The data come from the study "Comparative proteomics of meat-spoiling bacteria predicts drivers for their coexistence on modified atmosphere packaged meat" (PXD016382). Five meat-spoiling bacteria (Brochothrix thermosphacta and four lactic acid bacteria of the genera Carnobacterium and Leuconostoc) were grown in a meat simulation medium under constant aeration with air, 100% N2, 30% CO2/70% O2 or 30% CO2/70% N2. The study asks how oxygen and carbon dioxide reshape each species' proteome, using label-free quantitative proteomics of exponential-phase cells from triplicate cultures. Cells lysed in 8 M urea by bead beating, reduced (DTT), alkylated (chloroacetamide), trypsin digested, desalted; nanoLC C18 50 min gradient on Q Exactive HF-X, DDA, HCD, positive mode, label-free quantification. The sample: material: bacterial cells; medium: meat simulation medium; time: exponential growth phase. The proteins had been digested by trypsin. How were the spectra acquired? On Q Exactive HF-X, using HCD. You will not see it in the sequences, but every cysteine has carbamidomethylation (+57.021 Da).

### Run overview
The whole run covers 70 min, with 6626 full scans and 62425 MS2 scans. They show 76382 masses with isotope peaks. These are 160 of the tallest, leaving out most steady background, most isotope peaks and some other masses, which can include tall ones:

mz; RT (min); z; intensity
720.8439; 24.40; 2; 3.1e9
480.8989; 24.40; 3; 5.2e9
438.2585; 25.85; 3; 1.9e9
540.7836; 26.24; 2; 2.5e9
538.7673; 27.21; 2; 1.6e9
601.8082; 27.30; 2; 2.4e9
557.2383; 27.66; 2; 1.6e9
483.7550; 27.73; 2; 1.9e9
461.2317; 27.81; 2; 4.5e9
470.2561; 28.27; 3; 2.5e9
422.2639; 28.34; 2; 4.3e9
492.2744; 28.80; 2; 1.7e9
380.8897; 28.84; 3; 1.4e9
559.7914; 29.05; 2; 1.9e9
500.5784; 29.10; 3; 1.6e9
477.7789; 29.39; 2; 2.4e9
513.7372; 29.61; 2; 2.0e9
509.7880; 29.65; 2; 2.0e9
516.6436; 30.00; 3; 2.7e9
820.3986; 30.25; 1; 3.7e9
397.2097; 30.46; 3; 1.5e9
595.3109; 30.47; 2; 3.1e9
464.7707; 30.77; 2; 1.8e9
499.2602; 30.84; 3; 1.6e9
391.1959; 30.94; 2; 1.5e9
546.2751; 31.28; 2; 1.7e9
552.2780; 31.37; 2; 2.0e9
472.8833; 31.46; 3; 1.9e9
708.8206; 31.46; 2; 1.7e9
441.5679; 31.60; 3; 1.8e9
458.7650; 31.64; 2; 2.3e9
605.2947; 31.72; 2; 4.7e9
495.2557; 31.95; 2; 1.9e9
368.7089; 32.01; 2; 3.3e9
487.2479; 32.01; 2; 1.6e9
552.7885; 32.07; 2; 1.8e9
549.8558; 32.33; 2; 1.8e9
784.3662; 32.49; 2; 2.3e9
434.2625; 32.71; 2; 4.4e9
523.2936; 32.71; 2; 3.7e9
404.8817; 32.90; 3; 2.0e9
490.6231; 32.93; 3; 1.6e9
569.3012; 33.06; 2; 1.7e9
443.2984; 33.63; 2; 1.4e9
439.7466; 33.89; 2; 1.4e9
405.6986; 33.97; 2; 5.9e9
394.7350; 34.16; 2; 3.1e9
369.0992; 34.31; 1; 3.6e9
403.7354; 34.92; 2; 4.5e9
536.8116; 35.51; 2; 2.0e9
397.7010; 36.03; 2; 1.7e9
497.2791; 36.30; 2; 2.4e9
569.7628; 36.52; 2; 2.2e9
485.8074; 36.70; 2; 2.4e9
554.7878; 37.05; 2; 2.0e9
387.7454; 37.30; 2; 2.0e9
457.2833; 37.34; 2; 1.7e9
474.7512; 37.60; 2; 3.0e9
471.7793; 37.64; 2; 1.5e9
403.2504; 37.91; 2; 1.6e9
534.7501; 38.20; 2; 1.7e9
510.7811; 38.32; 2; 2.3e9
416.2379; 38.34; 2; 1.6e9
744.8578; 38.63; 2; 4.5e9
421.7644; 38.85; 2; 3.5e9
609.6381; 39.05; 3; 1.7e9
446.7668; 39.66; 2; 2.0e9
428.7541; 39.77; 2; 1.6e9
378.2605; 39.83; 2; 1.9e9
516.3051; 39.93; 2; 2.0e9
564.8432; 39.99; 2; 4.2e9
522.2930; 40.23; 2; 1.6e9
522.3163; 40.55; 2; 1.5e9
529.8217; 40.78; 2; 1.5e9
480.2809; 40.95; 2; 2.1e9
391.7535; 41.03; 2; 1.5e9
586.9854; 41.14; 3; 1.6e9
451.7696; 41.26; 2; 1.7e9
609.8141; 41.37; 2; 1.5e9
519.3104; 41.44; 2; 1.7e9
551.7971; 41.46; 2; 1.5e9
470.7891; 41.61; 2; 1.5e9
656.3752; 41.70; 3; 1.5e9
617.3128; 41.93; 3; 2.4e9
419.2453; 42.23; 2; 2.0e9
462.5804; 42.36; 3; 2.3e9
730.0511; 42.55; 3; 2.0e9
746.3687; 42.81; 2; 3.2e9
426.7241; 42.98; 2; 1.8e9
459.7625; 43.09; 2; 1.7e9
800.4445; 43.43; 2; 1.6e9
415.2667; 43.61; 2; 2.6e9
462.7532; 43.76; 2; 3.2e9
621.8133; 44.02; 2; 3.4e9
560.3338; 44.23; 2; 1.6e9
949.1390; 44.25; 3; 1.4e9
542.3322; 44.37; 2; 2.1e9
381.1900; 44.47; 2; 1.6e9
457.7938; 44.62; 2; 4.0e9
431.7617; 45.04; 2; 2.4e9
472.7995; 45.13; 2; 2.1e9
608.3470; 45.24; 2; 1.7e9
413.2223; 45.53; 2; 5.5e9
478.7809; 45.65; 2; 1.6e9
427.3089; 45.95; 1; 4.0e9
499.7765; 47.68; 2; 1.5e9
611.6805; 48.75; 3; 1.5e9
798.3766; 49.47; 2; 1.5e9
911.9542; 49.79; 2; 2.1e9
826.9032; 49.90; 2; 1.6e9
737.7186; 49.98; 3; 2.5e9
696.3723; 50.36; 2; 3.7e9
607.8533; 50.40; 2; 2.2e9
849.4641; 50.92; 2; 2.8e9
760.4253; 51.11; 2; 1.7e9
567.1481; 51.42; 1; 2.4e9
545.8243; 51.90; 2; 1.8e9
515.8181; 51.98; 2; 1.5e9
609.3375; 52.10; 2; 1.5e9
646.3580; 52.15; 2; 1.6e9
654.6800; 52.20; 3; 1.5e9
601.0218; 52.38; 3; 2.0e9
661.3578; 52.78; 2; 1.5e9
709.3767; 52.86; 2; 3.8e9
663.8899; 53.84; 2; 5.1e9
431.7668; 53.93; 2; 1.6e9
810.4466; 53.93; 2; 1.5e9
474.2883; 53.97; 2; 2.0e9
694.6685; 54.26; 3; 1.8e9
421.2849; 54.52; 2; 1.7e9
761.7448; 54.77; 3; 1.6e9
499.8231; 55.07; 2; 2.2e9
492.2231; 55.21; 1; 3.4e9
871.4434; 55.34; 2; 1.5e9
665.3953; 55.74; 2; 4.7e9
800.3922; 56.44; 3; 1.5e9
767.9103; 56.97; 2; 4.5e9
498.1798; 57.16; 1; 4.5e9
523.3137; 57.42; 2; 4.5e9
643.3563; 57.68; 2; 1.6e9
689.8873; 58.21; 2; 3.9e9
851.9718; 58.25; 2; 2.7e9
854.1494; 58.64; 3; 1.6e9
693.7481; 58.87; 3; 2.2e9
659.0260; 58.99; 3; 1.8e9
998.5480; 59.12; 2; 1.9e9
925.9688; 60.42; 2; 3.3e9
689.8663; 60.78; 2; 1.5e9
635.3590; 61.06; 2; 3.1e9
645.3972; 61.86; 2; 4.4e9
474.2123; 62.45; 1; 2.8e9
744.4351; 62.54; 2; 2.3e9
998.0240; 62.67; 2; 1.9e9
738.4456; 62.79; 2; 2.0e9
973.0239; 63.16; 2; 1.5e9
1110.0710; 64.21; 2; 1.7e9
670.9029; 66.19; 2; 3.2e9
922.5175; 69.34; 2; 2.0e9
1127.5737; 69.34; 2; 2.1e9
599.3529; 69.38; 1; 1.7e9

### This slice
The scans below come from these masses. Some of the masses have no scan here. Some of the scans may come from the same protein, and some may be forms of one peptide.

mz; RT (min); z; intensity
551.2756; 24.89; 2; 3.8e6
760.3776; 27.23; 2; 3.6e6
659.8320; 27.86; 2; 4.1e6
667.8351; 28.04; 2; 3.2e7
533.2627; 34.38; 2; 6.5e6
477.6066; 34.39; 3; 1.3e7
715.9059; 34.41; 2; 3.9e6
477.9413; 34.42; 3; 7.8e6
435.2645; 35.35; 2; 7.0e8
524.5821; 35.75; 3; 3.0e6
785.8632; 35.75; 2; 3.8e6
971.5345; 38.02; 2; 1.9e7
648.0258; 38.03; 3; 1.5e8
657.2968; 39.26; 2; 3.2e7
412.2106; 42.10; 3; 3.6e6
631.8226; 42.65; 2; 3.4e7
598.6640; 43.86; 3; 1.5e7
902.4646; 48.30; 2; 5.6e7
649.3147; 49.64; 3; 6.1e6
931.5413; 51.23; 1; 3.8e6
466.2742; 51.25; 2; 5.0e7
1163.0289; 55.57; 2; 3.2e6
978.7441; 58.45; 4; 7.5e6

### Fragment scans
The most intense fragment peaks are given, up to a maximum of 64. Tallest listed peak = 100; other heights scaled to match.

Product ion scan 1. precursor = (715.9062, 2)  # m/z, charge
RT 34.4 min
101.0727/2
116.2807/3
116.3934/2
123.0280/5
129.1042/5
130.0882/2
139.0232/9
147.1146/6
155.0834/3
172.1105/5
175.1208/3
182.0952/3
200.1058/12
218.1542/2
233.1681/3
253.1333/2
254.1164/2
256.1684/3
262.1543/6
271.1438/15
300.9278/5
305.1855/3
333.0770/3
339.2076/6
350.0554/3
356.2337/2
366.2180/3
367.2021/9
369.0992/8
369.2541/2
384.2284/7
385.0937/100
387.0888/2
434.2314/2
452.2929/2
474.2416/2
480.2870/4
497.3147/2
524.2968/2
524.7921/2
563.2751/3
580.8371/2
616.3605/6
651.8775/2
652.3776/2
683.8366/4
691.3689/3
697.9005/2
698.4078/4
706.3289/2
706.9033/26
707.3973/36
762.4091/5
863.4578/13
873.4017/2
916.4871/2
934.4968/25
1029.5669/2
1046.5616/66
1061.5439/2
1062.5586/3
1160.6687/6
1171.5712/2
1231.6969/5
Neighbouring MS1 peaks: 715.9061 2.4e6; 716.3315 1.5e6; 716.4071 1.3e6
Ranked matches:
1. QAALLATAKEESAK, probability 99%
Fragment matches: a1 = 101.0727, y1-H2O = 129.1042, y1-NH3 = 130.0882, y1 = 147.1146, a2 = 172.1105, b2-H2O = 182.0952, b2 = 200.1058, y2 = 218.1542, b3-H2O = 253.1333, b3-NH3 = 254.1164, int AAL = 256.1684, b3 = 271.1438, y3 = 305.1855, a4 = 356.2337, b4-H2O = 366.2180, b4-NH3 = 367.2021, int AALL = 369.2541, b4 = 384.2284, y4 = 434.2314, b5-NH3 = 480.2870, b5 = 497.3147, y10 2+ = 524.2968, y5 = 563.2751, y11 2+ = 580.8371, y12 2+ = 616.3605, y13 2+ = 651.8775, b7-NH3 = 652.3776, y6 = 691.3689, precursor-H2O 2+ = 706.9033, precursor-NH3 2+ = 707.3973, y7 = 762.4091, y8 = 863.4578, y9-H2O = 916.4871, y9 = 934.4968, y10-H2O = 1029.5669, y11 = 1160.6687, y12 = 1231.6969

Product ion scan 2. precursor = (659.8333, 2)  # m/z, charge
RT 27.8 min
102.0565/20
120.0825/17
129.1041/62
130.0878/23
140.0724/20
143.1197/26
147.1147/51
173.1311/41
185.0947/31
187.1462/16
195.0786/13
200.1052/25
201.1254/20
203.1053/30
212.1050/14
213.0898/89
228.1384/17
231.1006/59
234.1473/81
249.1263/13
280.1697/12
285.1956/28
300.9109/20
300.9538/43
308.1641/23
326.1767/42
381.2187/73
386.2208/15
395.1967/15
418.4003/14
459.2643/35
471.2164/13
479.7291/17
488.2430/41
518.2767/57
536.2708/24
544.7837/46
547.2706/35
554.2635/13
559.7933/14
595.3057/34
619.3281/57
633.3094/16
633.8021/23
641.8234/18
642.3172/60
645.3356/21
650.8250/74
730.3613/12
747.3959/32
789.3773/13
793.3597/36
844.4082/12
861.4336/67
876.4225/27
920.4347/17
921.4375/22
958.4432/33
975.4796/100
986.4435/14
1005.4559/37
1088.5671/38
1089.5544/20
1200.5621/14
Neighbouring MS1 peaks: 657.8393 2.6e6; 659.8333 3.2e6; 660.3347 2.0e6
Ranked matches:
1. ETLNNQTHFSK, probability 99%
Fragment matches: a1 = 102.0565, immonium F = 120.0825, y1-H2O = 129.1041, y1-NH3 = 130.0878, y1 = 147.1147, a2 = 203.1053, b2-H2O = 213.0898, int LN = 228.1384, b2 = 231.1006, y2 = 234.1473, b3-H2O = 326.1767, y3 = 381.2187, y8-NH3 2+ = 479.7291, y8 2+ = 488.2430, y4 = 518.2767, y9-NH3 2+ = 536.2708, y9 2+ = 544.7837, b5-H2O = 554.2635, y10 2+ = 595.3057, y5 = 619.3281, precursor-H2O 2+ = 650.8250, y6-NH3 = 730.3613, y6 = 747.3959, y7-NH3 = 844.4082, y7 = 861.4336, b8-H2O = 920.4347, y8-NH3 = 958.4432, y8 = 975.4796, y9 = 1088.5671

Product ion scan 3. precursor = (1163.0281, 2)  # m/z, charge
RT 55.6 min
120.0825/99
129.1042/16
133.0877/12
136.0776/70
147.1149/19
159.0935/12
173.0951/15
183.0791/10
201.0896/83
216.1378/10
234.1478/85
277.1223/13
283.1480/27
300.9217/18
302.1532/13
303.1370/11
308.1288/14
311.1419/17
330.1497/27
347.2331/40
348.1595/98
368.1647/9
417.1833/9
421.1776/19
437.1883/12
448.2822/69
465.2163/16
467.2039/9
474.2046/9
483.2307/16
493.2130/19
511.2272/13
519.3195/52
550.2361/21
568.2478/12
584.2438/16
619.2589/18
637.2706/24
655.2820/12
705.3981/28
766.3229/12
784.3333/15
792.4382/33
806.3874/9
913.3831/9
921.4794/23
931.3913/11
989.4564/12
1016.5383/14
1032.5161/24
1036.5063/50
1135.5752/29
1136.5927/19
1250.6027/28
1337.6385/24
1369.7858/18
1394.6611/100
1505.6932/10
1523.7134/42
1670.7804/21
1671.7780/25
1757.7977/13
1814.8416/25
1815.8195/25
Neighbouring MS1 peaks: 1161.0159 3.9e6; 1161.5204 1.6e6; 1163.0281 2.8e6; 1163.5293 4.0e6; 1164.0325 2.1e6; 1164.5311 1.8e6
Ranked matches:
1. EAFYGSFEGSDVDESWATISK, probability 99%
Fragment matches: immonium F = 120.0825, y1-H2O = 129.1042, immonium Y = 136.0776, y1 = 147.1149, immonium W = 159.0935, a2 = 173.0951, b2-H2O = 183.0791, b2 = 201.0896, y2-H2O = 216.1378, y2 = 234.1478, int FE = 277.1223, int FY-CO = 283.1480, int YGS = 308.1288, int FY = 311.1419, b3-H2O = 330.1497, y3 = 347.2331, b3 = 348.1595, int FYG = 368.1647, int GSFE = 421.1776, y4 = 448.2822, int ESWA = 474.2046, a4 = 483.2307, b4-H2O = 493.2130, b4 = 511.2272, y5 = 519.3195, b5-H2O = 550.2361, b5 = 568.2478, b6-H2O = 637.2706, b6 = 655.2820, y6 = 705.3981, b7-H2O = 784.3333, y7 = 792.4382, b8-H2O = 913.3831, y8 = 921.4794, b8 = 931.3913, y18 2+ = 989.4564, y9 = 1036.5063, y10 = 1135.5752, y11 = 1250.6027, y12 = 1337.6385, y13 = 1394.6611, y14-H2O = 1505.6932, y14 = 1523.7134, y15 = 1670.7804, y15 iso1 = 1671.7780, y16 = 1757.7977, y17 = 1814.8416

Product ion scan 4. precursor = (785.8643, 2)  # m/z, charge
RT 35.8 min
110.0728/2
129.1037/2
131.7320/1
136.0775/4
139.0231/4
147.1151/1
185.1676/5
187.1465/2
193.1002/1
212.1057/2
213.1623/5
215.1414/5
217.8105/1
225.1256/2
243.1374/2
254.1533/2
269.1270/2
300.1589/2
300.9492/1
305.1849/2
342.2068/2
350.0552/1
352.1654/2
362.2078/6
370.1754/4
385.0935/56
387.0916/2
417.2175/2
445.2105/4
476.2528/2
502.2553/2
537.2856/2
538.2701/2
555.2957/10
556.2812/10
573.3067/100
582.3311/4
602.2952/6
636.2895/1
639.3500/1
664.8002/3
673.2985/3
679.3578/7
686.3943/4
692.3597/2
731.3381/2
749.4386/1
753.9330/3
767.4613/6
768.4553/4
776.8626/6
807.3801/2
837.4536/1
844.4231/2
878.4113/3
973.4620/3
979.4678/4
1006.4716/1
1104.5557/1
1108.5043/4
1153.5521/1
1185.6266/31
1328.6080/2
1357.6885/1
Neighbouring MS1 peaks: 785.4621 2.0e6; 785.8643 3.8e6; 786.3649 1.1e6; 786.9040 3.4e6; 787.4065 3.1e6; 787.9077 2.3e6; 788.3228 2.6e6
Ranked matches:
1. ELGYETADEMREK, probability 90%
Fragment matches: y1-H2O = 129.1037, immonium Y = 136.0775, y1 = 147.1151, a2 = 215.1414, b2-H2O = 225.1256, b2 = 243.1374, b3 = 300.1589, b4-H2O = 445.2105, y10 2+ = 636.2895, y11 2+ = 664.8002, y5 = 692.3597, precursor-H2O 2+ = 776.8626, y6 = 807.3801, y7 = 878.4113, y8 = 979.4678, y9 = 1108.5043, y11 = 1328.6080

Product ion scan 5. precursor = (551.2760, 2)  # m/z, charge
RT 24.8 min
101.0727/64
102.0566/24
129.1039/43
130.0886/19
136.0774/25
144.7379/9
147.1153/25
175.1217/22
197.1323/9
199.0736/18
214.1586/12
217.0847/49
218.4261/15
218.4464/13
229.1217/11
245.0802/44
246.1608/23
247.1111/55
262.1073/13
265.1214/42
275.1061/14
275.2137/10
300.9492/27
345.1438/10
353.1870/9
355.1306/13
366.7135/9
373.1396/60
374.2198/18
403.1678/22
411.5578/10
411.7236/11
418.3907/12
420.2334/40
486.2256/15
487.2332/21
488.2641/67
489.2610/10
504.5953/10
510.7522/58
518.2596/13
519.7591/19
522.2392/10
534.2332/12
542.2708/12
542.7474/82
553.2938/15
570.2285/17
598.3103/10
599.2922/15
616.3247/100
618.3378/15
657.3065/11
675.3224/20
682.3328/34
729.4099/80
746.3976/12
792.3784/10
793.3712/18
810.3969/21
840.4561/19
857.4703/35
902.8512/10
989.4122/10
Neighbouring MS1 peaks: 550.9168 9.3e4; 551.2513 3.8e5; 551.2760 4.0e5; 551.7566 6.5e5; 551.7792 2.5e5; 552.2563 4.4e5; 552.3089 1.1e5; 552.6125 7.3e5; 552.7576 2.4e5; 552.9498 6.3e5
Ranked matches:
1. N[Deamidated]EQLQNQAR, probability 98%
Fragment matches: immonium Q = 101.0727, immonium E = 102.0566, y1 = 175.1217, a2 = 217.0847, b2 = 245.0802, y2 = 246.1608, a3 = 345.1438, b3-H2O = 355.1306, b3 = 373.1396, y3 = 374.2198, b4 = 486.2256, y4 = 488.2641, precursor-H2O 2+ = 542.2708, y5-NH3 = 599.2922, y5 = 616.3247, y6 = 729.4099, y7 = 857.4703

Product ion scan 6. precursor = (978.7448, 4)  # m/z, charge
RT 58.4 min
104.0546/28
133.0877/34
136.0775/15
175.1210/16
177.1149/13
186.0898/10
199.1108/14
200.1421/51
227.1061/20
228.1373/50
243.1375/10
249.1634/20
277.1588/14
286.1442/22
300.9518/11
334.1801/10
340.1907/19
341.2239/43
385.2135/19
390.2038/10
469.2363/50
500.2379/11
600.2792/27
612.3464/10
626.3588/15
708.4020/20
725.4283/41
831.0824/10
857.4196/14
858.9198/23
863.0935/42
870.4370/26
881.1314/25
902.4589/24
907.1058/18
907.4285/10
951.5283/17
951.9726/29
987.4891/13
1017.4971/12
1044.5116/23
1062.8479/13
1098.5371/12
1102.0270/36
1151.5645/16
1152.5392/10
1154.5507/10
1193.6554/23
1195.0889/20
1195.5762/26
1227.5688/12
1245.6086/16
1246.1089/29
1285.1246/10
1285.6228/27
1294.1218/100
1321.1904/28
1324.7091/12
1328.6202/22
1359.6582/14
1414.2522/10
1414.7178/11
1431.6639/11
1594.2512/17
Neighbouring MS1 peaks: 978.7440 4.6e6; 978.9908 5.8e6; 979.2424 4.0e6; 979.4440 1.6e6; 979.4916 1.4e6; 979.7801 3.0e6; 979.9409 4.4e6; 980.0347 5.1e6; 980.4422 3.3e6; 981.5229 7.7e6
Ranked matches:
1. NLLN[Deamidated]GIVPELEMPTSVDNASVSVVNYHDGQYHLER via the M+1 peak, probability 90%
Fragment matches: immonium M = 104.0546, immonium Y = 136.0775, y1 = 175.1210, int NA = 186.0898, int PT = 199.1108, a2 = 200.1421, int PE = 227.1061, b2 = 228.1373, int EL = 243.1375, int LN[Deamidated]G = 286.1442, int PEL = 340.1907, b3 = 341.2239, int N[Deamidated]GIV = 385.2135, int PELE = 469.2363, y8-H2O 2+ = 500.2379, int PELEM = 600.2792, b6 = 626.3588, b7-NH3 = 708.4020, b7 = 725.4283, y14 2+ = 858.9198, y23 3+ = 863.0935, y7 = 902.4589, b9 = 951.5283, y16 2+ = 951.9726, y17 2+ = 987.4891, y8 = 1017.4971, y18 2+ = 1044.5116, y28 3+ = 1062.8479, y19 2+ = 1102.0270, y20 2+ = 1151.5645, y9 = 1154.5507, b11 = 1193.6554, y21 2+ = 1195.0889, y22 2+ = 1245.6086, y22 2+ iso1 = 1246.1089, y23-H2O 2+ = 1285.1246, y23-NH3 2+ = 1285.6228, y23 2+ = 1294.1218, b12 = 1324.7091, y24 2+ = 1359.6582, y11 = 1431.6639

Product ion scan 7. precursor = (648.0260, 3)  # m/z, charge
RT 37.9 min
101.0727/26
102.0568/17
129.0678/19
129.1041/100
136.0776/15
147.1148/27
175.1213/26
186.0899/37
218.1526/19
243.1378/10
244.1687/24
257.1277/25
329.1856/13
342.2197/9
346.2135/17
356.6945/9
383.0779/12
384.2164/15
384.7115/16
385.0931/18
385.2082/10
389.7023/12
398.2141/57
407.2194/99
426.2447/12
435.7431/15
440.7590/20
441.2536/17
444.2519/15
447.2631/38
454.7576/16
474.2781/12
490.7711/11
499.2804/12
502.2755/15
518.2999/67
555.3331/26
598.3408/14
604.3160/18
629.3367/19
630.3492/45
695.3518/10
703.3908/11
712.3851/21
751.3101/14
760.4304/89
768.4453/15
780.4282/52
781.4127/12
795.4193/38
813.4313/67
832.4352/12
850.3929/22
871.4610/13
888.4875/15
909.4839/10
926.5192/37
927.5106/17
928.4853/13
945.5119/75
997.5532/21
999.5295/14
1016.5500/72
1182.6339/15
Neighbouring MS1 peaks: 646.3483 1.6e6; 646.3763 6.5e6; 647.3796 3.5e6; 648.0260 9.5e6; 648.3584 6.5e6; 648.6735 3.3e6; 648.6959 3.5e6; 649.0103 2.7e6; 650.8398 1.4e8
Ranked matches:
1. KVNQQNTLAGQLEATQAK, probability 99%
Fragment matches: immonium Q = 101.0727, immonium E = 102.0568, int AG = 129.0678, y1-H2O = 129.1041, y1 = 147.1148, int GQ = 186.0899, y2 = 218.1526, int LE = 243.1378, int QQ = 257.1277, y3-NH3 = 329.1856, b3 = 342.2197, y3 = 346.2135, b6 2+ = 356.6945, b7-H2O 2+ = 398.2141, b7 2+ = 407.2194, y8-H2O 2+ = 435.7431, y4 = 447.2631, b8-H2O 2+ = 454.7576, b9-NH3 2+ = 490.7711, b9 2+ = 499.2804, y5 = 518.2999, b5 = 598.3408, y6-H2O = 629.3367, b6-NH3 = 695.3518, b6 = 712.3851, y7 = 760.4304, b7-H2O = 795.4193, b7 = 813.4313, y8-NH3 = 871.4610, y8 = 888.4875, b8-NH3 = 909.4839, b8 = 926.5192, y9-H2O = 927.5106, y9-NH3 = 928.4853, y9 = 945.5119, b9 = 997.5532, y10-NH3 = 999.5295, y10 = 1016.5500, b11 = 1182.6339
Probable second peptide in the scan: KFEQAVEAGSENVASLHK [z=3] - y5 = 555.3331, b5 = 604.3160, b6 = 703.3908, y7 = 768.4453, b7 = 832.4352

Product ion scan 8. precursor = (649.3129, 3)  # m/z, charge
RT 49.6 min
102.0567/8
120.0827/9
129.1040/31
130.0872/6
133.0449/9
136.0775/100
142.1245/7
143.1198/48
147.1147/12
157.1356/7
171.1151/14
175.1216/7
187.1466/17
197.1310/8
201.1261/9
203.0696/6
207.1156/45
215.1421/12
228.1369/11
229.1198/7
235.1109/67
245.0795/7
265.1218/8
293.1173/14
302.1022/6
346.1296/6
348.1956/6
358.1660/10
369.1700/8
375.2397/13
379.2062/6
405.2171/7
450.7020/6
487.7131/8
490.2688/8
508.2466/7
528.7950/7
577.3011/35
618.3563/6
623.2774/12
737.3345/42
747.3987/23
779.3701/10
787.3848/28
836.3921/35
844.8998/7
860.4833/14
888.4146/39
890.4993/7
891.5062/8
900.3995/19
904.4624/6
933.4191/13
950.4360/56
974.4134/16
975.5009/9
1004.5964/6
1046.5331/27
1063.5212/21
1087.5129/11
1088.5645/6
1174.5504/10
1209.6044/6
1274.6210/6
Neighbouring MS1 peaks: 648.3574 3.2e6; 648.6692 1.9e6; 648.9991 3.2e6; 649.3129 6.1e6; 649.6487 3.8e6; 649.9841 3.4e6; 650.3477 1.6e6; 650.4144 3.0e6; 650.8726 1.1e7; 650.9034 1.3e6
Ranked matches:
1. GLSDIRFDAAYCSDLSR, probability 90%
Fragment matches: immonium F = 120.0827, immonium C(cam) = 133.0449, immonium Y = 136.0775, a2 = 143.1198, b2 = 171.1151, y1 = 175.1216, int LS = 201.1261, int SD = 203.0696, int AY-CO = 207.1156, int DI = 229.1198, int AY = 235.1109, y6 2+ = 369.1700, y3 = 375.2397, y7 2+ = 450.7020, y4 = 490.2688, y5 = 577.3011, y6 = 737.3345, y13 2+ = 787.3848, y14-NH3 2+ = 836.3921, y14 2+ = 844.8998, y15 2+ = 888.4146, y7 = 900.3995, b8 = 904.4624, b9 = 975.5009, b10 = 1046.5331, b11 = 1209.6044

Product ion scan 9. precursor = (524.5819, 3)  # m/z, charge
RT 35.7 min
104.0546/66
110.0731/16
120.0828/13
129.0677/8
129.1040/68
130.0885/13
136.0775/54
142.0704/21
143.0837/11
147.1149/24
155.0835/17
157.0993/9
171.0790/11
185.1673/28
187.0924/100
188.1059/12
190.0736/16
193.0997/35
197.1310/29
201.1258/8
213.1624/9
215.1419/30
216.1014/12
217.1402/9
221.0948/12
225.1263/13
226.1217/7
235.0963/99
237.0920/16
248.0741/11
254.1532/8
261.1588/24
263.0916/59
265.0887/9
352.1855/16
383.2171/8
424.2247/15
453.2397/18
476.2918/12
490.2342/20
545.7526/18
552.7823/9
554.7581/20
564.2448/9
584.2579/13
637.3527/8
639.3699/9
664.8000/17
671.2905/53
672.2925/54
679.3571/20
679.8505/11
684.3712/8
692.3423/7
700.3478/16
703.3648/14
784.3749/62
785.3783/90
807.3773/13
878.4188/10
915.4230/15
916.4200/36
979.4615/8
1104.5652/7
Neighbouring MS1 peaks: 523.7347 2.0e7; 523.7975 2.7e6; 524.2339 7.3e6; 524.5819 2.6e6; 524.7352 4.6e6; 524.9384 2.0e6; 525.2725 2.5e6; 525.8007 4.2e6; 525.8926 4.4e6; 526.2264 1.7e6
Ranked matches:
1. ELGYETADEMREK via the M+1 peak, probability 98%
Fragment matches: immonium M = 104.0546, y1-H2O = 129.1040, y1-NH3 = 130.0885, immonium Y = 136.0775, y1 = 147.1149, a2 = 215.1419, b2-H2O = 225.1263, y8 2+ = 490.2342, y9-H2O 2+ = 545.7526, y9 2+ = 554.7581, y11 2+ = 664.8000, y5 = 692.3423, y6 = 807.3773, y7 = 878.4188, y8 = 979.4615

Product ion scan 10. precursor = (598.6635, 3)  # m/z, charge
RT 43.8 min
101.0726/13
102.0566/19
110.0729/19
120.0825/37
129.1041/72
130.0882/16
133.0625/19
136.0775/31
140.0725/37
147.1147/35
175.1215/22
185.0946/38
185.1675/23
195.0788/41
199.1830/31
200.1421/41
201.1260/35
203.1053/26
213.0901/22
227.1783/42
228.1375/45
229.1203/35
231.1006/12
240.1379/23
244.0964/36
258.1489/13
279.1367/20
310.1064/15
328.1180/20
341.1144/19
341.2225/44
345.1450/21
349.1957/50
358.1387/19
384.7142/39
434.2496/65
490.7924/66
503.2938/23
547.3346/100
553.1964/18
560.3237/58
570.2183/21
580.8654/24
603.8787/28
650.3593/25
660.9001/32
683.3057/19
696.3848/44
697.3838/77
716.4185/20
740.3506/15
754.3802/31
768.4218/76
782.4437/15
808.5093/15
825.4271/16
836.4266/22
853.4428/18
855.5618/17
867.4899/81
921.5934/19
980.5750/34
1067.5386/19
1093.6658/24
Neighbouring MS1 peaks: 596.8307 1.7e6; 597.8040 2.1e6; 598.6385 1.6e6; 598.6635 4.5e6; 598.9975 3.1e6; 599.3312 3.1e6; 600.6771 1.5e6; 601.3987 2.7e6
Ranked matches:
1. ETDQNILIVAHGNTIR, probability 99%
Fragment matches: immonium Q = 101.0726, a1 = 102.0566, immonium H = 110.0729, y1 = 175.1215, int IL-CO = 199.1830, int NI-CO = 200.1421, a2 = 203.1053, b2-H2O = 213.0901, int IL = 227.1783, int NI = 228.1375, b2 = 231.1006, int DQ = 244.0964, b3-H2O = 328.1180, int NIL = 341.2225, int TDQ = 345.1450, y6 2+ = 349.1957, int DQN = 358.1387, y7 2+ = 384.7142, y8 2+ = 434.2496, y9 2+ = 490.7924, y10 2+ = 547.3346, y5 = 560.3237, b5-H2O = 570.2183, y11 2+ = 603.8787, y12 2+ = 660.9001, b6-H2O = 683.3057, y6 = 697.3838, y13-NH3 2+ = 716.4185, y7 = 768.4218, y14 2+ = 782.4437, y8 = 867.4899, y9 = 980.5750, y10 = 1093.6658

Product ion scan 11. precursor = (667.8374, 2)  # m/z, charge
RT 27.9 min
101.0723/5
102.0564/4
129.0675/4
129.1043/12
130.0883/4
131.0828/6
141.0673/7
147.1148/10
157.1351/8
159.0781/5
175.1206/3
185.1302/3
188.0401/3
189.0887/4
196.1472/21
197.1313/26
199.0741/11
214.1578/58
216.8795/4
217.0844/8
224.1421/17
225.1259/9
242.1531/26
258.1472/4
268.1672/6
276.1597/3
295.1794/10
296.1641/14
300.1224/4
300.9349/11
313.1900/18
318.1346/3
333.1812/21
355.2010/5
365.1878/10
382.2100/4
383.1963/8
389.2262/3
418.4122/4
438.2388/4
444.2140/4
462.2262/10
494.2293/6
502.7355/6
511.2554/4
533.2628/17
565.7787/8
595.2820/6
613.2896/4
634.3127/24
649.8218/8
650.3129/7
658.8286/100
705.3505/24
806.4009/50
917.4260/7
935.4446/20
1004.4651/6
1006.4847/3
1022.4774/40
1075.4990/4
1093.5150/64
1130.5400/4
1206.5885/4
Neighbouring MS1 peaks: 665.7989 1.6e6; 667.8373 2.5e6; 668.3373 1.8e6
Ranked matches:
1. QLASETATAEGEK, probability 99%
Fragment matches: a1 = 101.0723, immonium E = 102.0564, y1-H2O = 129.1043, y1-NH3 = 130.0883, int AS-CO = 131.0828, int AS-H2O = 141.0673, y1 = 147.1148, int LA-CO = 157.1351, int AS = 159.0781, int LA = 185.1302, int SE-CO = 189.0887, int SE-H2O = 199.0741, a2 = 214.1578, int SE = 217.0844, b2-H2O = 224.1421, b2-NH3 = 225.1259, b2 = 242.1531, y2-H2O = 258.1472, y2 = 276.1597, b3-H2O = 295.1794, b3-NH3 = 296.1641, int SET-H2O = 300.1224, b3 = 313.1900, int SET = 318.1346, y3 = 333.1812, b4-H2O = 382.2100, b4-NH3 = 383.1963, y4-H2O = 444.2140, y4 = 462.2262, y10-H2O 2+ = 502.7355, b5-H2O = 511.2554, y5 = 533.2628, b6-NH3 = 613.2896, y6 = 634.3127, precursor-H2O 2+ = 658.8286, y7 = 705.3505, y8 = 806.4009, y9-H2O = 917.4260, y9 = 935.4446, y10-H2O = 1004.4651, y10 = 1022.4774, y11-H2O = 1075.4990, y11 = 1093.5150

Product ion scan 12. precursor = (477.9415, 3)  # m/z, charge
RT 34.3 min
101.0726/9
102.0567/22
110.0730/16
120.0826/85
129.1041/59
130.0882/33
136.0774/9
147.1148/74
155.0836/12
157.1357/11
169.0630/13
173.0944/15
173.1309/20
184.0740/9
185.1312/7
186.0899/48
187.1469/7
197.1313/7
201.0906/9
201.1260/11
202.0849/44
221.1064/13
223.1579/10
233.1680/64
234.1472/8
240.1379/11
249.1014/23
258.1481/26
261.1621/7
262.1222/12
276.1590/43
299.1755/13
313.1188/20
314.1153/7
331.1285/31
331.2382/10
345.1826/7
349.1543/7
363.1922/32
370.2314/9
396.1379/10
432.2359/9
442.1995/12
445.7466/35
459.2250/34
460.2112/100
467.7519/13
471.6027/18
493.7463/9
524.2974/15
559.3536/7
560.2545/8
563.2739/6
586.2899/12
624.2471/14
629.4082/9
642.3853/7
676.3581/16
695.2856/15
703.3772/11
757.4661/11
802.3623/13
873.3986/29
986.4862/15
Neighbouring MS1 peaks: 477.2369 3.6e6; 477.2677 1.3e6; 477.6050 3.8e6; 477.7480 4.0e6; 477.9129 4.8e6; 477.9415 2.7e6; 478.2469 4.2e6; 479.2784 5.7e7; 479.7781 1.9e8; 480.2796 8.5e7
Ranked matches:
1. QAALLATAKEESAK via the M+1 peak, probability 30%
Fragment matches: a1 = 101.0726, y1-NH3 = 130.0882, y1 = 147.1148, y2-NH3 = 201.1260, y9-NH3 2+ = 459.2250, y9 2+ = 467.7519, precursor-H2O 3+ = 471.6027, y10 2+ = 524.2974, y5 = 563.2739

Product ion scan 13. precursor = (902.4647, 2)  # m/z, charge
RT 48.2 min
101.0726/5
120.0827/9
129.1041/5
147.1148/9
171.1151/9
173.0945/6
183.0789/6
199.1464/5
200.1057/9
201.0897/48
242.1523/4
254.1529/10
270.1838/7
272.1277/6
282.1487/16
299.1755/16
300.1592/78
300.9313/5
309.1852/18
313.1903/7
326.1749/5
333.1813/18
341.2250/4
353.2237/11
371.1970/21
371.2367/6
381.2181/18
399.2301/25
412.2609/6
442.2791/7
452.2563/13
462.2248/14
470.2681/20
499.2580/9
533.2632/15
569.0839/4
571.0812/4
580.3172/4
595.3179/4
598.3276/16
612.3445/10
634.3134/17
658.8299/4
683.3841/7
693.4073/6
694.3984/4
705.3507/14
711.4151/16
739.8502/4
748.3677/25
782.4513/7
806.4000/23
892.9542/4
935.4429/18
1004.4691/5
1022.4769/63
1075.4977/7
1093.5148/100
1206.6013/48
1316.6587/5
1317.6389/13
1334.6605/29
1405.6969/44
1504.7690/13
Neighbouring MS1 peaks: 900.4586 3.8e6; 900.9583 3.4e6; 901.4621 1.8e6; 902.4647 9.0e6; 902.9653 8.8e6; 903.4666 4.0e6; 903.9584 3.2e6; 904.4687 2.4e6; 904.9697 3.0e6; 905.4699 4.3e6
Against scan 11, the neutral mass is about 469.25 Da heavier. Shared peaks include scan 11's y4, y5, y6, y7, y8, y9, y10 and y11. Moved by the same mass: that scan's b2 to 711.4151 (b7 here), b3 to 782.4513 (b8 here).
Ranked matches:
1. EAVVAQLASETATAEGEK, probability 99%
Fragment matches: immonium Q = 101.0726, y1-H2O = 129.1041, y1 = 147.1148, int AV = 171.1151, a2 = 173.0945, b2-H2O = 183.0789, int VV = 199.1464, int AQ = 200.1057, b2 = 201.0897, int QL = 242.1523, int AVV = 270.1838, b3-H2O = 282.1487, int VAQ = 299.1755, b3 = 300.1592, int AQL = 313.1903, y3 = 333.1813, int AVVA = 341.2250, a4 = 371.2367, b4-H2O = 381.2181, b4 = 399.2301, int VAQL = 412.2609, b5-H2O = 452.2563, y4 = 462.2248, b5 = 470.2681, y5 = 533.2632, b6-H2O = 580.3172, b6 = 598.3276, y6 = 634.3134, y13-H2O 2+ = 658.8299, b7-H2O = 693.4073, y7 = 705.3507, b7 = 711.4151, b8 = 782.4513, y8 = 806.4000, y9 = 935.4429, y10-H2O = 1004.4691, y10 = 1022.4769, y11-H2O = 1075.4977, y11 = 1093.5148, y12 = 1206.6013, y13-H2O = 1316.6587, y13-NH3 = 1317.6389, y13 = 1334.6605, y14 = 1405.6969, y15 = 1504.7690

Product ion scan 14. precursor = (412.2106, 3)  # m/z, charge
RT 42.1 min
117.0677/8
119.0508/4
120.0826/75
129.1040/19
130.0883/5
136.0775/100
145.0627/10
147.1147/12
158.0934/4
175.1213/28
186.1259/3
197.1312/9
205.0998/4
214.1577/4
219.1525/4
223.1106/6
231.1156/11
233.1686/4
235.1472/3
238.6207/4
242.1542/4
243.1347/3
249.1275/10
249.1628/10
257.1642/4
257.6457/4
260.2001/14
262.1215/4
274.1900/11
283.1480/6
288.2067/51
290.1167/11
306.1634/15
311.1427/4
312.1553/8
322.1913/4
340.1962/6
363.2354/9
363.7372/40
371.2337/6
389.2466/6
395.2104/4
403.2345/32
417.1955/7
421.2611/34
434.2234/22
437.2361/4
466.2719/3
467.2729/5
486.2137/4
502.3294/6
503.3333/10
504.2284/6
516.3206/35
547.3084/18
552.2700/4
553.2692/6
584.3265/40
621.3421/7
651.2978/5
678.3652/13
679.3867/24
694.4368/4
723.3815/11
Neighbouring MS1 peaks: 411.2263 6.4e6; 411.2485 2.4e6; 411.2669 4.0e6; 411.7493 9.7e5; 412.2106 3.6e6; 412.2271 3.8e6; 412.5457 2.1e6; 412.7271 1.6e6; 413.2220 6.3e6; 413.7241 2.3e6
Ranked matches:
1. GKGCTFYFVR, probability 99%
Fragment matches: immonium F = 120.0826, immonium Y = 136.0775, y1-NH3 = 158.0934, y1 = 175.1213, b2 = 186.1259, y2-NH3 = 257.1642, y2 = 274.1900, y3 = 421.2611, b5-H2O = 486.2137, b5 = 504.2284, y4 = 584.3265, b6 = 651.2978

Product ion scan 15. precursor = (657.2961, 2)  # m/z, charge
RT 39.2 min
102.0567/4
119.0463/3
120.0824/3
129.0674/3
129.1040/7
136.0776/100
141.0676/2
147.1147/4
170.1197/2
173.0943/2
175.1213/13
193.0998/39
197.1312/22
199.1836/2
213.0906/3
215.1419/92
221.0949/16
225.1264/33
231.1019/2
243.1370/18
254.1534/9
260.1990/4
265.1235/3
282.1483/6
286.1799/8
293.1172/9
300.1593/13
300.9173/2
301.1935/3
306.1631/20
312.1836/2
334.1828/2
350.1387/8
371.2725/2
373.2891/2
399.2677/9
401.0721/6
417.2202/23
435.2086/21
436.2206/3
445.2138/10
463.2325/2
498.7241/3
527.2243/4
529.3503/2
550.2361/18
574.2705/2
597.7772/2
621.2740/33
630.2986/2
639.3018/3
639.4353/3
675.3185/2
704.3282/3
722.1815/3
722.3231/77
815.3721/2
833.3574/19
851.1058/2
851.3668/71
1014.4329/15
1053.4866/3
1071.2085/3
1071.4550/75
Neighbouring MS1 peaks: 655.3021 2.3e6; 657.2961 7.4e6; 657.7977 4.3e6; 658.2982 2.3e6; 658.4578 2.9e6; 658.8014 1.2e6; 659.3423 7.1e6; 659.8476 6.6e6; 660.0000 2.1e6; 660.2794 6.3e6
Relative to scan 4, the neutral mass is about 257.14 Da lighter. Shared peaks include that scan's b2 and b3. Moved by the same mass: that scan's y6 to 550.2361 (y4 here), y7 to 621.2740 (y5 here), y8 to 722.3231 (y6 here), y9 to 851.3668 (y7 here), y11 to 1071.4550 (y9 here).
Ranked matches:
1. ELGYETADEMR, probability 99%
Fragment matches: a1 = 102.0567, immonium Y = 136.0776, int TA = 173.0943, y1 = 175.1213, int GY-CO = 193.0998, int ET-H2O = 213.0906, a2 = 215.1419, int GY = 221.0949, b2-H2O = 225.1264, int ET = 231.1019, b2 = 243.1370, int YE-CO = 265.1235, b3-H2O = 282.1483, int YE = 293.1172, b3 = 300.1593, y2 = 306.1631, int LGY = 334.1828, int GYE = 350.1387, y3 = 435.2086, b4-H2O = 445.2138, y9-H2O 2+ = 527.2243, y4 = 550.2361, y5 = 621.2740, y6 = 722.3231, y7-H2O = 833.3574, y7 = 851.3668, y8 = 1014.4329, y9 = 1071.4550

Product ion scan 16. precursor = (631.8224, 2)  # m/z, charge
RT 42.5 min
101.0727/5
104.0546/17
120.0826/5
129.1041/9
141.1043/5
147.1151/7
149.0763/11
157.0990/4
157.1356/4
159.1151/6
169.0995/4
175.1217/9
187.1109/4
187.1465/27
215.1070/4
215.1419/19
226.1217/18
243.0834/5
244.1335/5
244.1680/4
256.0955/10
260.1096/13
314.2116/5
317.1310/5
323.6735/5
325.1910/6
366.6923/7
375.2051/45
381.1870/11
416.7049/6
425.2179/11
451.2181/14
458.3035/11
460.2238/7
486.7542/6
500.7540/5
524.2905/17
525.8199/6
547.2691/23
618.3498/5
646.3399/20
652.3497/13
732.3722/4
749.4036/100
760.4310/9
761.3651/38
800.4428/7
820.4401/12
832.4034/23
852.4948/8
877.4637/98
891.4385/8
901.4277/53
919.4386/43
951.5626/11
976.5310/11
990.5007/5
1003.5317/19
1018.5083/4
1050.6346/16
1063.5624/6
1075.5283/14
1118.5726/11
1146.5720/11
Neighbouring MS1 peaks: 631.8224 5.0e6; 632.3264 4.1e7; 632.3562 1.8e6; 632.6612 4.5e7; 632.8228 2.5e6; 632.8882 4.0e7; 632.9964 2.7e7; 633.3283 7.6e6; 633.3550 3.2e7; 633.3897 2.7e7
Ranked matches:
1. MQGWSNTPLTK, probability 90%
Fragment matches: immonium Q = 101.0727, immonium M = 104.0546, y1-H2O = 129.1041, y1 = 147.1151, b2-NH3 = 243.0834, b2 = 260.1096, b3 = 317.1310, y4 = 458.3035, y7 = 760.4310, y9 = 1003.5317
Probable second peptide in the scan: REFNVDASVGAPQVSYR [z=3] - y1 = 175.1217, y3 = 425.2179, y4 = 524.2905, b4 = 547.2691, b5 = 646.3399, y5 = 652.3497, y6 = 749.4036, b6 = 761.3651, y7 = 820.4401, b7 = 832.4034, y8 = 877.4637, b8 = 919.4386, y9 = 976.5310, b9 = 1018.5083, y10 = 1063.5624, b10 = 1075.5283, b11 = 1146.5720

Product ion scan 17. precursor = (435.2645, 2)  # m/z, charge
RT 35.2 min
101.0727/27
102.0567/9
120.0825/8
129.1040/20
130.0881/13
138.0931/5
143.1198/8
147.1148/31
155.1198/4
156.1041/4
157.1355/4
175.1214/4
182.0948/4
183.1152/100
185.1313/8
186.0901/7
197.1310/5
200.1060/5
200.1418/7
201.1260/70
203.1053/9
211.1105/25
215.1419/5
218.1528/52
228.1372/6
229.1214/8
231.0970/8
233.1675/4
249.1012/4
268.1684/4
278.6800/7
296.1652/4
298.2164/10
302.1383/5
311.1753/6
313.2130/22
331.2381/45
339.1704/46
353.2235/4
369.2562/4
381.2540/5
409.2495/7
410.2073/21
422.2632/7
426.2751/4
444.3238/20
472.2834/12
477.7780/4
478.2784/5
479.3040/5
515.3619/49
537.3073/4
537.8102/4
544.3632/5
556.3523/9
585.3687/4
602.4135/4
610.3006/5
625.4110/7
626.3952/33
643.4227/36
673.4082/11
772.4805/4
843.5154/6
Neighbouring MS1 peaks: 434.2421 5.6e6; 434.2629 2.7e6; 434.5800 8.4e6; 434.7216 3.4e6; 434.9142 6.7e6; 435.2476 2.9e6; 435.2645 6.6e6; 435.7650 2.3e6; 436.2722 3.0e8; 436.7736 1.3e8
Ranked matches:
1. [Gln->pyro-Glu]-QAALLATAK, probability 45%
Fragment matches: y1-NH3 = 130.0881, y1 = 147.1148, y2-NH3 = 201.1260, y2 = 218.1528

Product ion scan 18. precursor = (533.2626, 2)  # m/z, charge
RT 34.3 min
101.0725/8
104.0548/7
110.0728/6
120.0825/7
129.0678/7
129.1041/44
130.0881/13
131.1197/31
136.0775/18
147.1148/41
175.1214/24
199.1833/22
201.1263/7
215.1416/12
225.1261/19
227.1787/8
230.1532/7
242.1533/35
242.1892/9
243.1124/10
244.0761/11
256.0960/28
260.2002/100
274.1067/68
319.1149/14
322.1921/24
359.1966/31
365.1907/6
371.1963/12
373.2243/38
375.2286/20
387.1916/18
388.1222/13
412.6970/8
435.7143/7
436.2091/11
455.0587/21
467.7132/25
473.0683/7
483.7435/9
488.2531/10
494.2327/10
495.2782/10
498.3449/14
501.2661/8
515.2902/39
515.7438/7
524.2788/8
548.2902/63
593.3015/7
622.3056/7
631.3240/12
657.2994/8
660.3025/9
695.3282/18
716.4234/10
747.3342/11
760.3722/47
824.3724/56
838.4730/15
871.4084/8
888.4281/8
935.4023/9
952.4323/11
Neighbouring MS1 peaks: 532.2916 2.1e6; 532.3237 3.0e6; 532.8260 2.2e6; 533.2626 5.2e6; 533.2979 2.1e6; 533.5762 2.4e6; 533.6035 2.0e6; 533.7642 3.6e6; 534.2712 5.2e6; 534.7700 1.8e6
Ranked matches:
1. IQEM[Oxidation]PEFR, probability 99%
Fragment matches: immonium Q = 101.0725, immonium M = 104.0548, immonium F = 120.0825, y1 = 175.1214, b2-NH3 = 225.1261, b2 = 242.1533, y2 = 322.1921, b3 = 371.1963, y7-H2O 2+ = 467.7132, precursor-CH4SO 2+ = 501.2661, y4 = 548.2902, y5-CH4SO = 631.3240, y5 = 695.3282, y6-CH4SO = 760.3722, y6 = 824.3724, y7-CH4SO = 888.4281, y7-NH3 = 935.4023, y7 = 952.4323

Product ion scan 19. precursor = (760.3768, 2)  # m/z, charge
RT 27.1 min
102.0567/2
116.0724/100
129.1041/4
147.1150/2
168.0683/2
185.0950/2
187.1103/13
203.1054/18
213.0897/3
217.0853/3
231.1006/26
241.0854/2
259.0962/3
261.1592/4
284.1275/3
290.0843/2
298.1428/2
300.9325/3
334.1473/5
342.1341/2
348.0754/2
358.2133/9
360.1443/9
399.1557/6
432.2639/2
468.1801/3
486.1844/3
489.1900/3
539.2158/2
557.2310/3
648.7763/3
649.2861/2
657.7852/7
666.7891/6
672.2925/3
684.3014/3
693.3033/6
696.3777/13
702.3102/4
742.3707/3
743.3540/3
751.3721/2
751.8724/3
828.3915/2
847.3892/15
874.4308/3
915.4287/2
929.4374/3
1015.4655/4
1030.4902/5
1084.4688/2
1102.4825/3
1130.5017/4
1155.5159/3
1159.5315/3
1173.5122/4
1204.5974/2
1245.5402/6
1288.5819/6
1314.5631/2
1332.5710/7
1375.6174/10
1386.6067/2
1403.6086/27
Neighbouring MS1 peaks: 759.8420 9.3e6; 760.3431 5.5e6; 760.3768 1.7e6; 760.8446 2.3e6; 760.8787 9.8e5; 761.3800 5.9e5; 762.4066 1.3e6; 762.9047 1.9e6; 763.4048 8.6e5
Ranked matches:
1. DTVDSKIEQQDNK, probability 70%
Fragment matches: immonium E = 102.0567, y1-H2O = 129.1041, y1 = 147.1150, b2 = 217.0853, y2 = 261.1592, b3-H2O = 298.1428, b7-NH3 = 742.3707, precursor-H2O 2+ = 751.3721, precursor-H2O 2+ iso1 = 751.8724, y7 = 874.4308, y10 = 1204.5974

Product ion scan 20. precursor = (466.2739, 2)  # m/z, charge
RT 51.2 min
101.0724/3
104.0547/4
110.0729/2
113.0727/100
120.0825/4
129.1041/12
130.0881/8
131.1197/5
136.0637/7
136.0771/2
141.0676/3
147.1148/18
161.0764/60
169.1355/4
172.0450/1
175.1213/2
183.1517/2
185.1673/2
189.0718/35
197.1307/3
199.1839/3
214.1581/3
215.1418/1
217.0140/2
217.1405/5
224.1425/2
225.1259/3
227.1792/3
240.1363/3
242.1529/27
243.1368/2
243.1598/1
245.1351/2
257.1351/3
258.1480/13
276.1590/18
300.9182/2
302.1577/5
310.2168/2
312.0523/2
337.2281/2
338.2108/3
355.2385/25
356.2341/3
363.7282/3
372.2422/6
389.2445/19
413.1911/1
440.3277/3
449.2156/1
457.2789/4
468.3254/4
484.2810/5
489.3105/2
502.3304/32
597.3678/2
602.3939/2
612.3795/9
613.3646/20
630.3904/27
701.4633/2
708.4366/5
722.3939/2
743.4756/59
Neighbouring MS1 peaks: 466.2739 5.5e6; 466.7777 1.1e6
Ranked matches:
1. GMLQLIEK, probability 99%
Fragment matches: immonium Q = 101.0724, immonium M = 104.0547, y1-H2O = 129.1041, y1-NH3 = 130.0881, y1 = 147.1148, a2 = 161.0764, b2 = 189.0718, int LI-CO = 199.1839, int LQ-CO = 214.1581, int IE-CO = 215.1418, int ML-CO = 217.1405, int IE-H2O = 225.1259, int LI = 227.1792, int LQ = 242.1529, int IE = 243.1368, int ML = 245.1351, y2-H2O = 258.1480, y2 = 276.1590, b3 = 302.1577, int LQL = 355.2385, y6-NH3 2+ = 363.7282, y6 2+ = 372.2422, y3 = 389.2445, b4-NH3 = 413.1911, int LQLI = 468.3254, int QLIE = 484.2810, y4 = 502.3304, y5-H2O = 612.3795, y5-NH3 = 613.3646, y5 = 630.3904, y6 = 743.4756

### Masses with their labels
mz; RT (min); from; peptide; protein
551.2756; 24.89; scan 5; N[Deamidated]EQLQNQAR; NlpC/P60 family protein (A0AAW9JUT5)
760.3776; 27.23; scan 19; DTVDSKIEQQDNK (uncertain); NlpC/P60 family protein (A0AAW9JUT5), if the peptide is right
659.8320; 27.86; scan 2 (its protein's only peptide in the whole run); ETLNNQTHFSK; Hemolysin III family protein (A0AAW9KEE7) (rests on one peptide)
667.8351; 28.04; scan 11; QLASETATAEGEK; NlpC/P60 family protein (A0AAW9JUT5)
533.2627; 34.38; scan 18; IQEM[Oxidation]PEFR; Histidine phosphatase family protein (A0AAW9JUK8)
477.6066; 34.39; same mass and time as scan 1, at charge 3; QAALLATAKEESAK; NlpC/P60 family protein (A0AAW9JUT5)
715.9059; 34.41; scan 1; QAALLATAKEESAK; NlpC/P60 family protein (A0AAW9JUT5)
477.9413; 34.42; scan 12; QAALLATAKEESAK via the M+1 peak (only a guess); NlpC/P60 family protein (A0AAW9JUT5), if the peptide is right
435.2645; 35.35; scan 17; [Gln->pyro-Glu]-QAALLATAK (only a guess); NlpC/P60 family protein (A0AAW9JUT5), if the peptide is right
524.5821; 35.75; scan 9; ELGYETADEMREK via the M+1 peak; Histidine phosphatase family protein (A0AAW9JUK8)
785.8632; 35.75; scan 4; ELGYETADEMREK; Histidine phosphatase family protein (A0AAW9JUK8)
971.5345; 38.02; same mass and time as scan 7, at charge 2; KVNQQNTLAGQLEATQAK; NlpC/P60 family protein (A0AAW9JUT5)
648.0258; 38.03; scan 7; KVNQQNTLAGQLEATQAK; NlpC/P60 family protein (A0AAW9JUT5)
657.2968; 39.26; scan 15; ELGYETADEMR; Histidine phosphatase family protein (A0AAW9JUK8)
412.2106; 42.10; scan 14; GKGCTFYFVR; Histidine phosphatase family protein (A0AAW9JUK8)
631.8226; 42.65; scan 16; MQGWSNTPLTK; Histidine phosphatase family protein (A0AAW9JUK8)
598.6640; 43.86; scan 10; ETDQNILIVAHGNTIR; Histidine phosphatase family protein (A0AAW9JUK8)
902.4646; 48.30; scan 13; EAVVAQLASETATAEGEK; NlpC/P60 family protein (A0AAW9JUT5)
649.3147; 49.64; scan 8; GLSDIRFDAAYCSDLSR; Histidine phosphatase family protein (A0AAW9JUK8)
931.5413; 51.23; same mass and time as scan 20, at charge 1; GMLQLIEK; Histidine phosphatase family protein (A0AAW9JUK8)
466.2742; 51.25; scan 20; GMLQLIEK; Histidine phosphatase family protein (A0AAW9JUK8)
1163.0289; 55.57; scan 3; EAFYGSFEGSDVDESWATISK; Histidine phosphatase family protein (A0AAW9JUK8)
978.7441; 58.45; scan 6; NLLN[Deamidated]GIVPELEMPTSVDNASVSVVNYHDGQYHLER via the M+1 peak; Histidine phosphatase family protein (A0AAW9JUK8)

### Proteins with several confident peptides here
- Scans 1, 5, 7, 11 and 13: 5 peptides of NlpC/P60 family protein (RAK27_06755, A0AAW9JUT5). These scans cover residues 101-109, 171-188, 197-214 and 227-240 of its 439 residues. Scans 12, 17 and 19 may belong here too.
- Scans 3, 4, 6, 8, 9, 10, 14, 15, 16, 18 and 20: 10 peptides of Histidine phosphatase family protein (RAK27_00685, A0AAW9JUK8). These scans cover residues 2-11, 23-33, 45-61, 81-122, 154-161 and 164-214 of its 222 residues.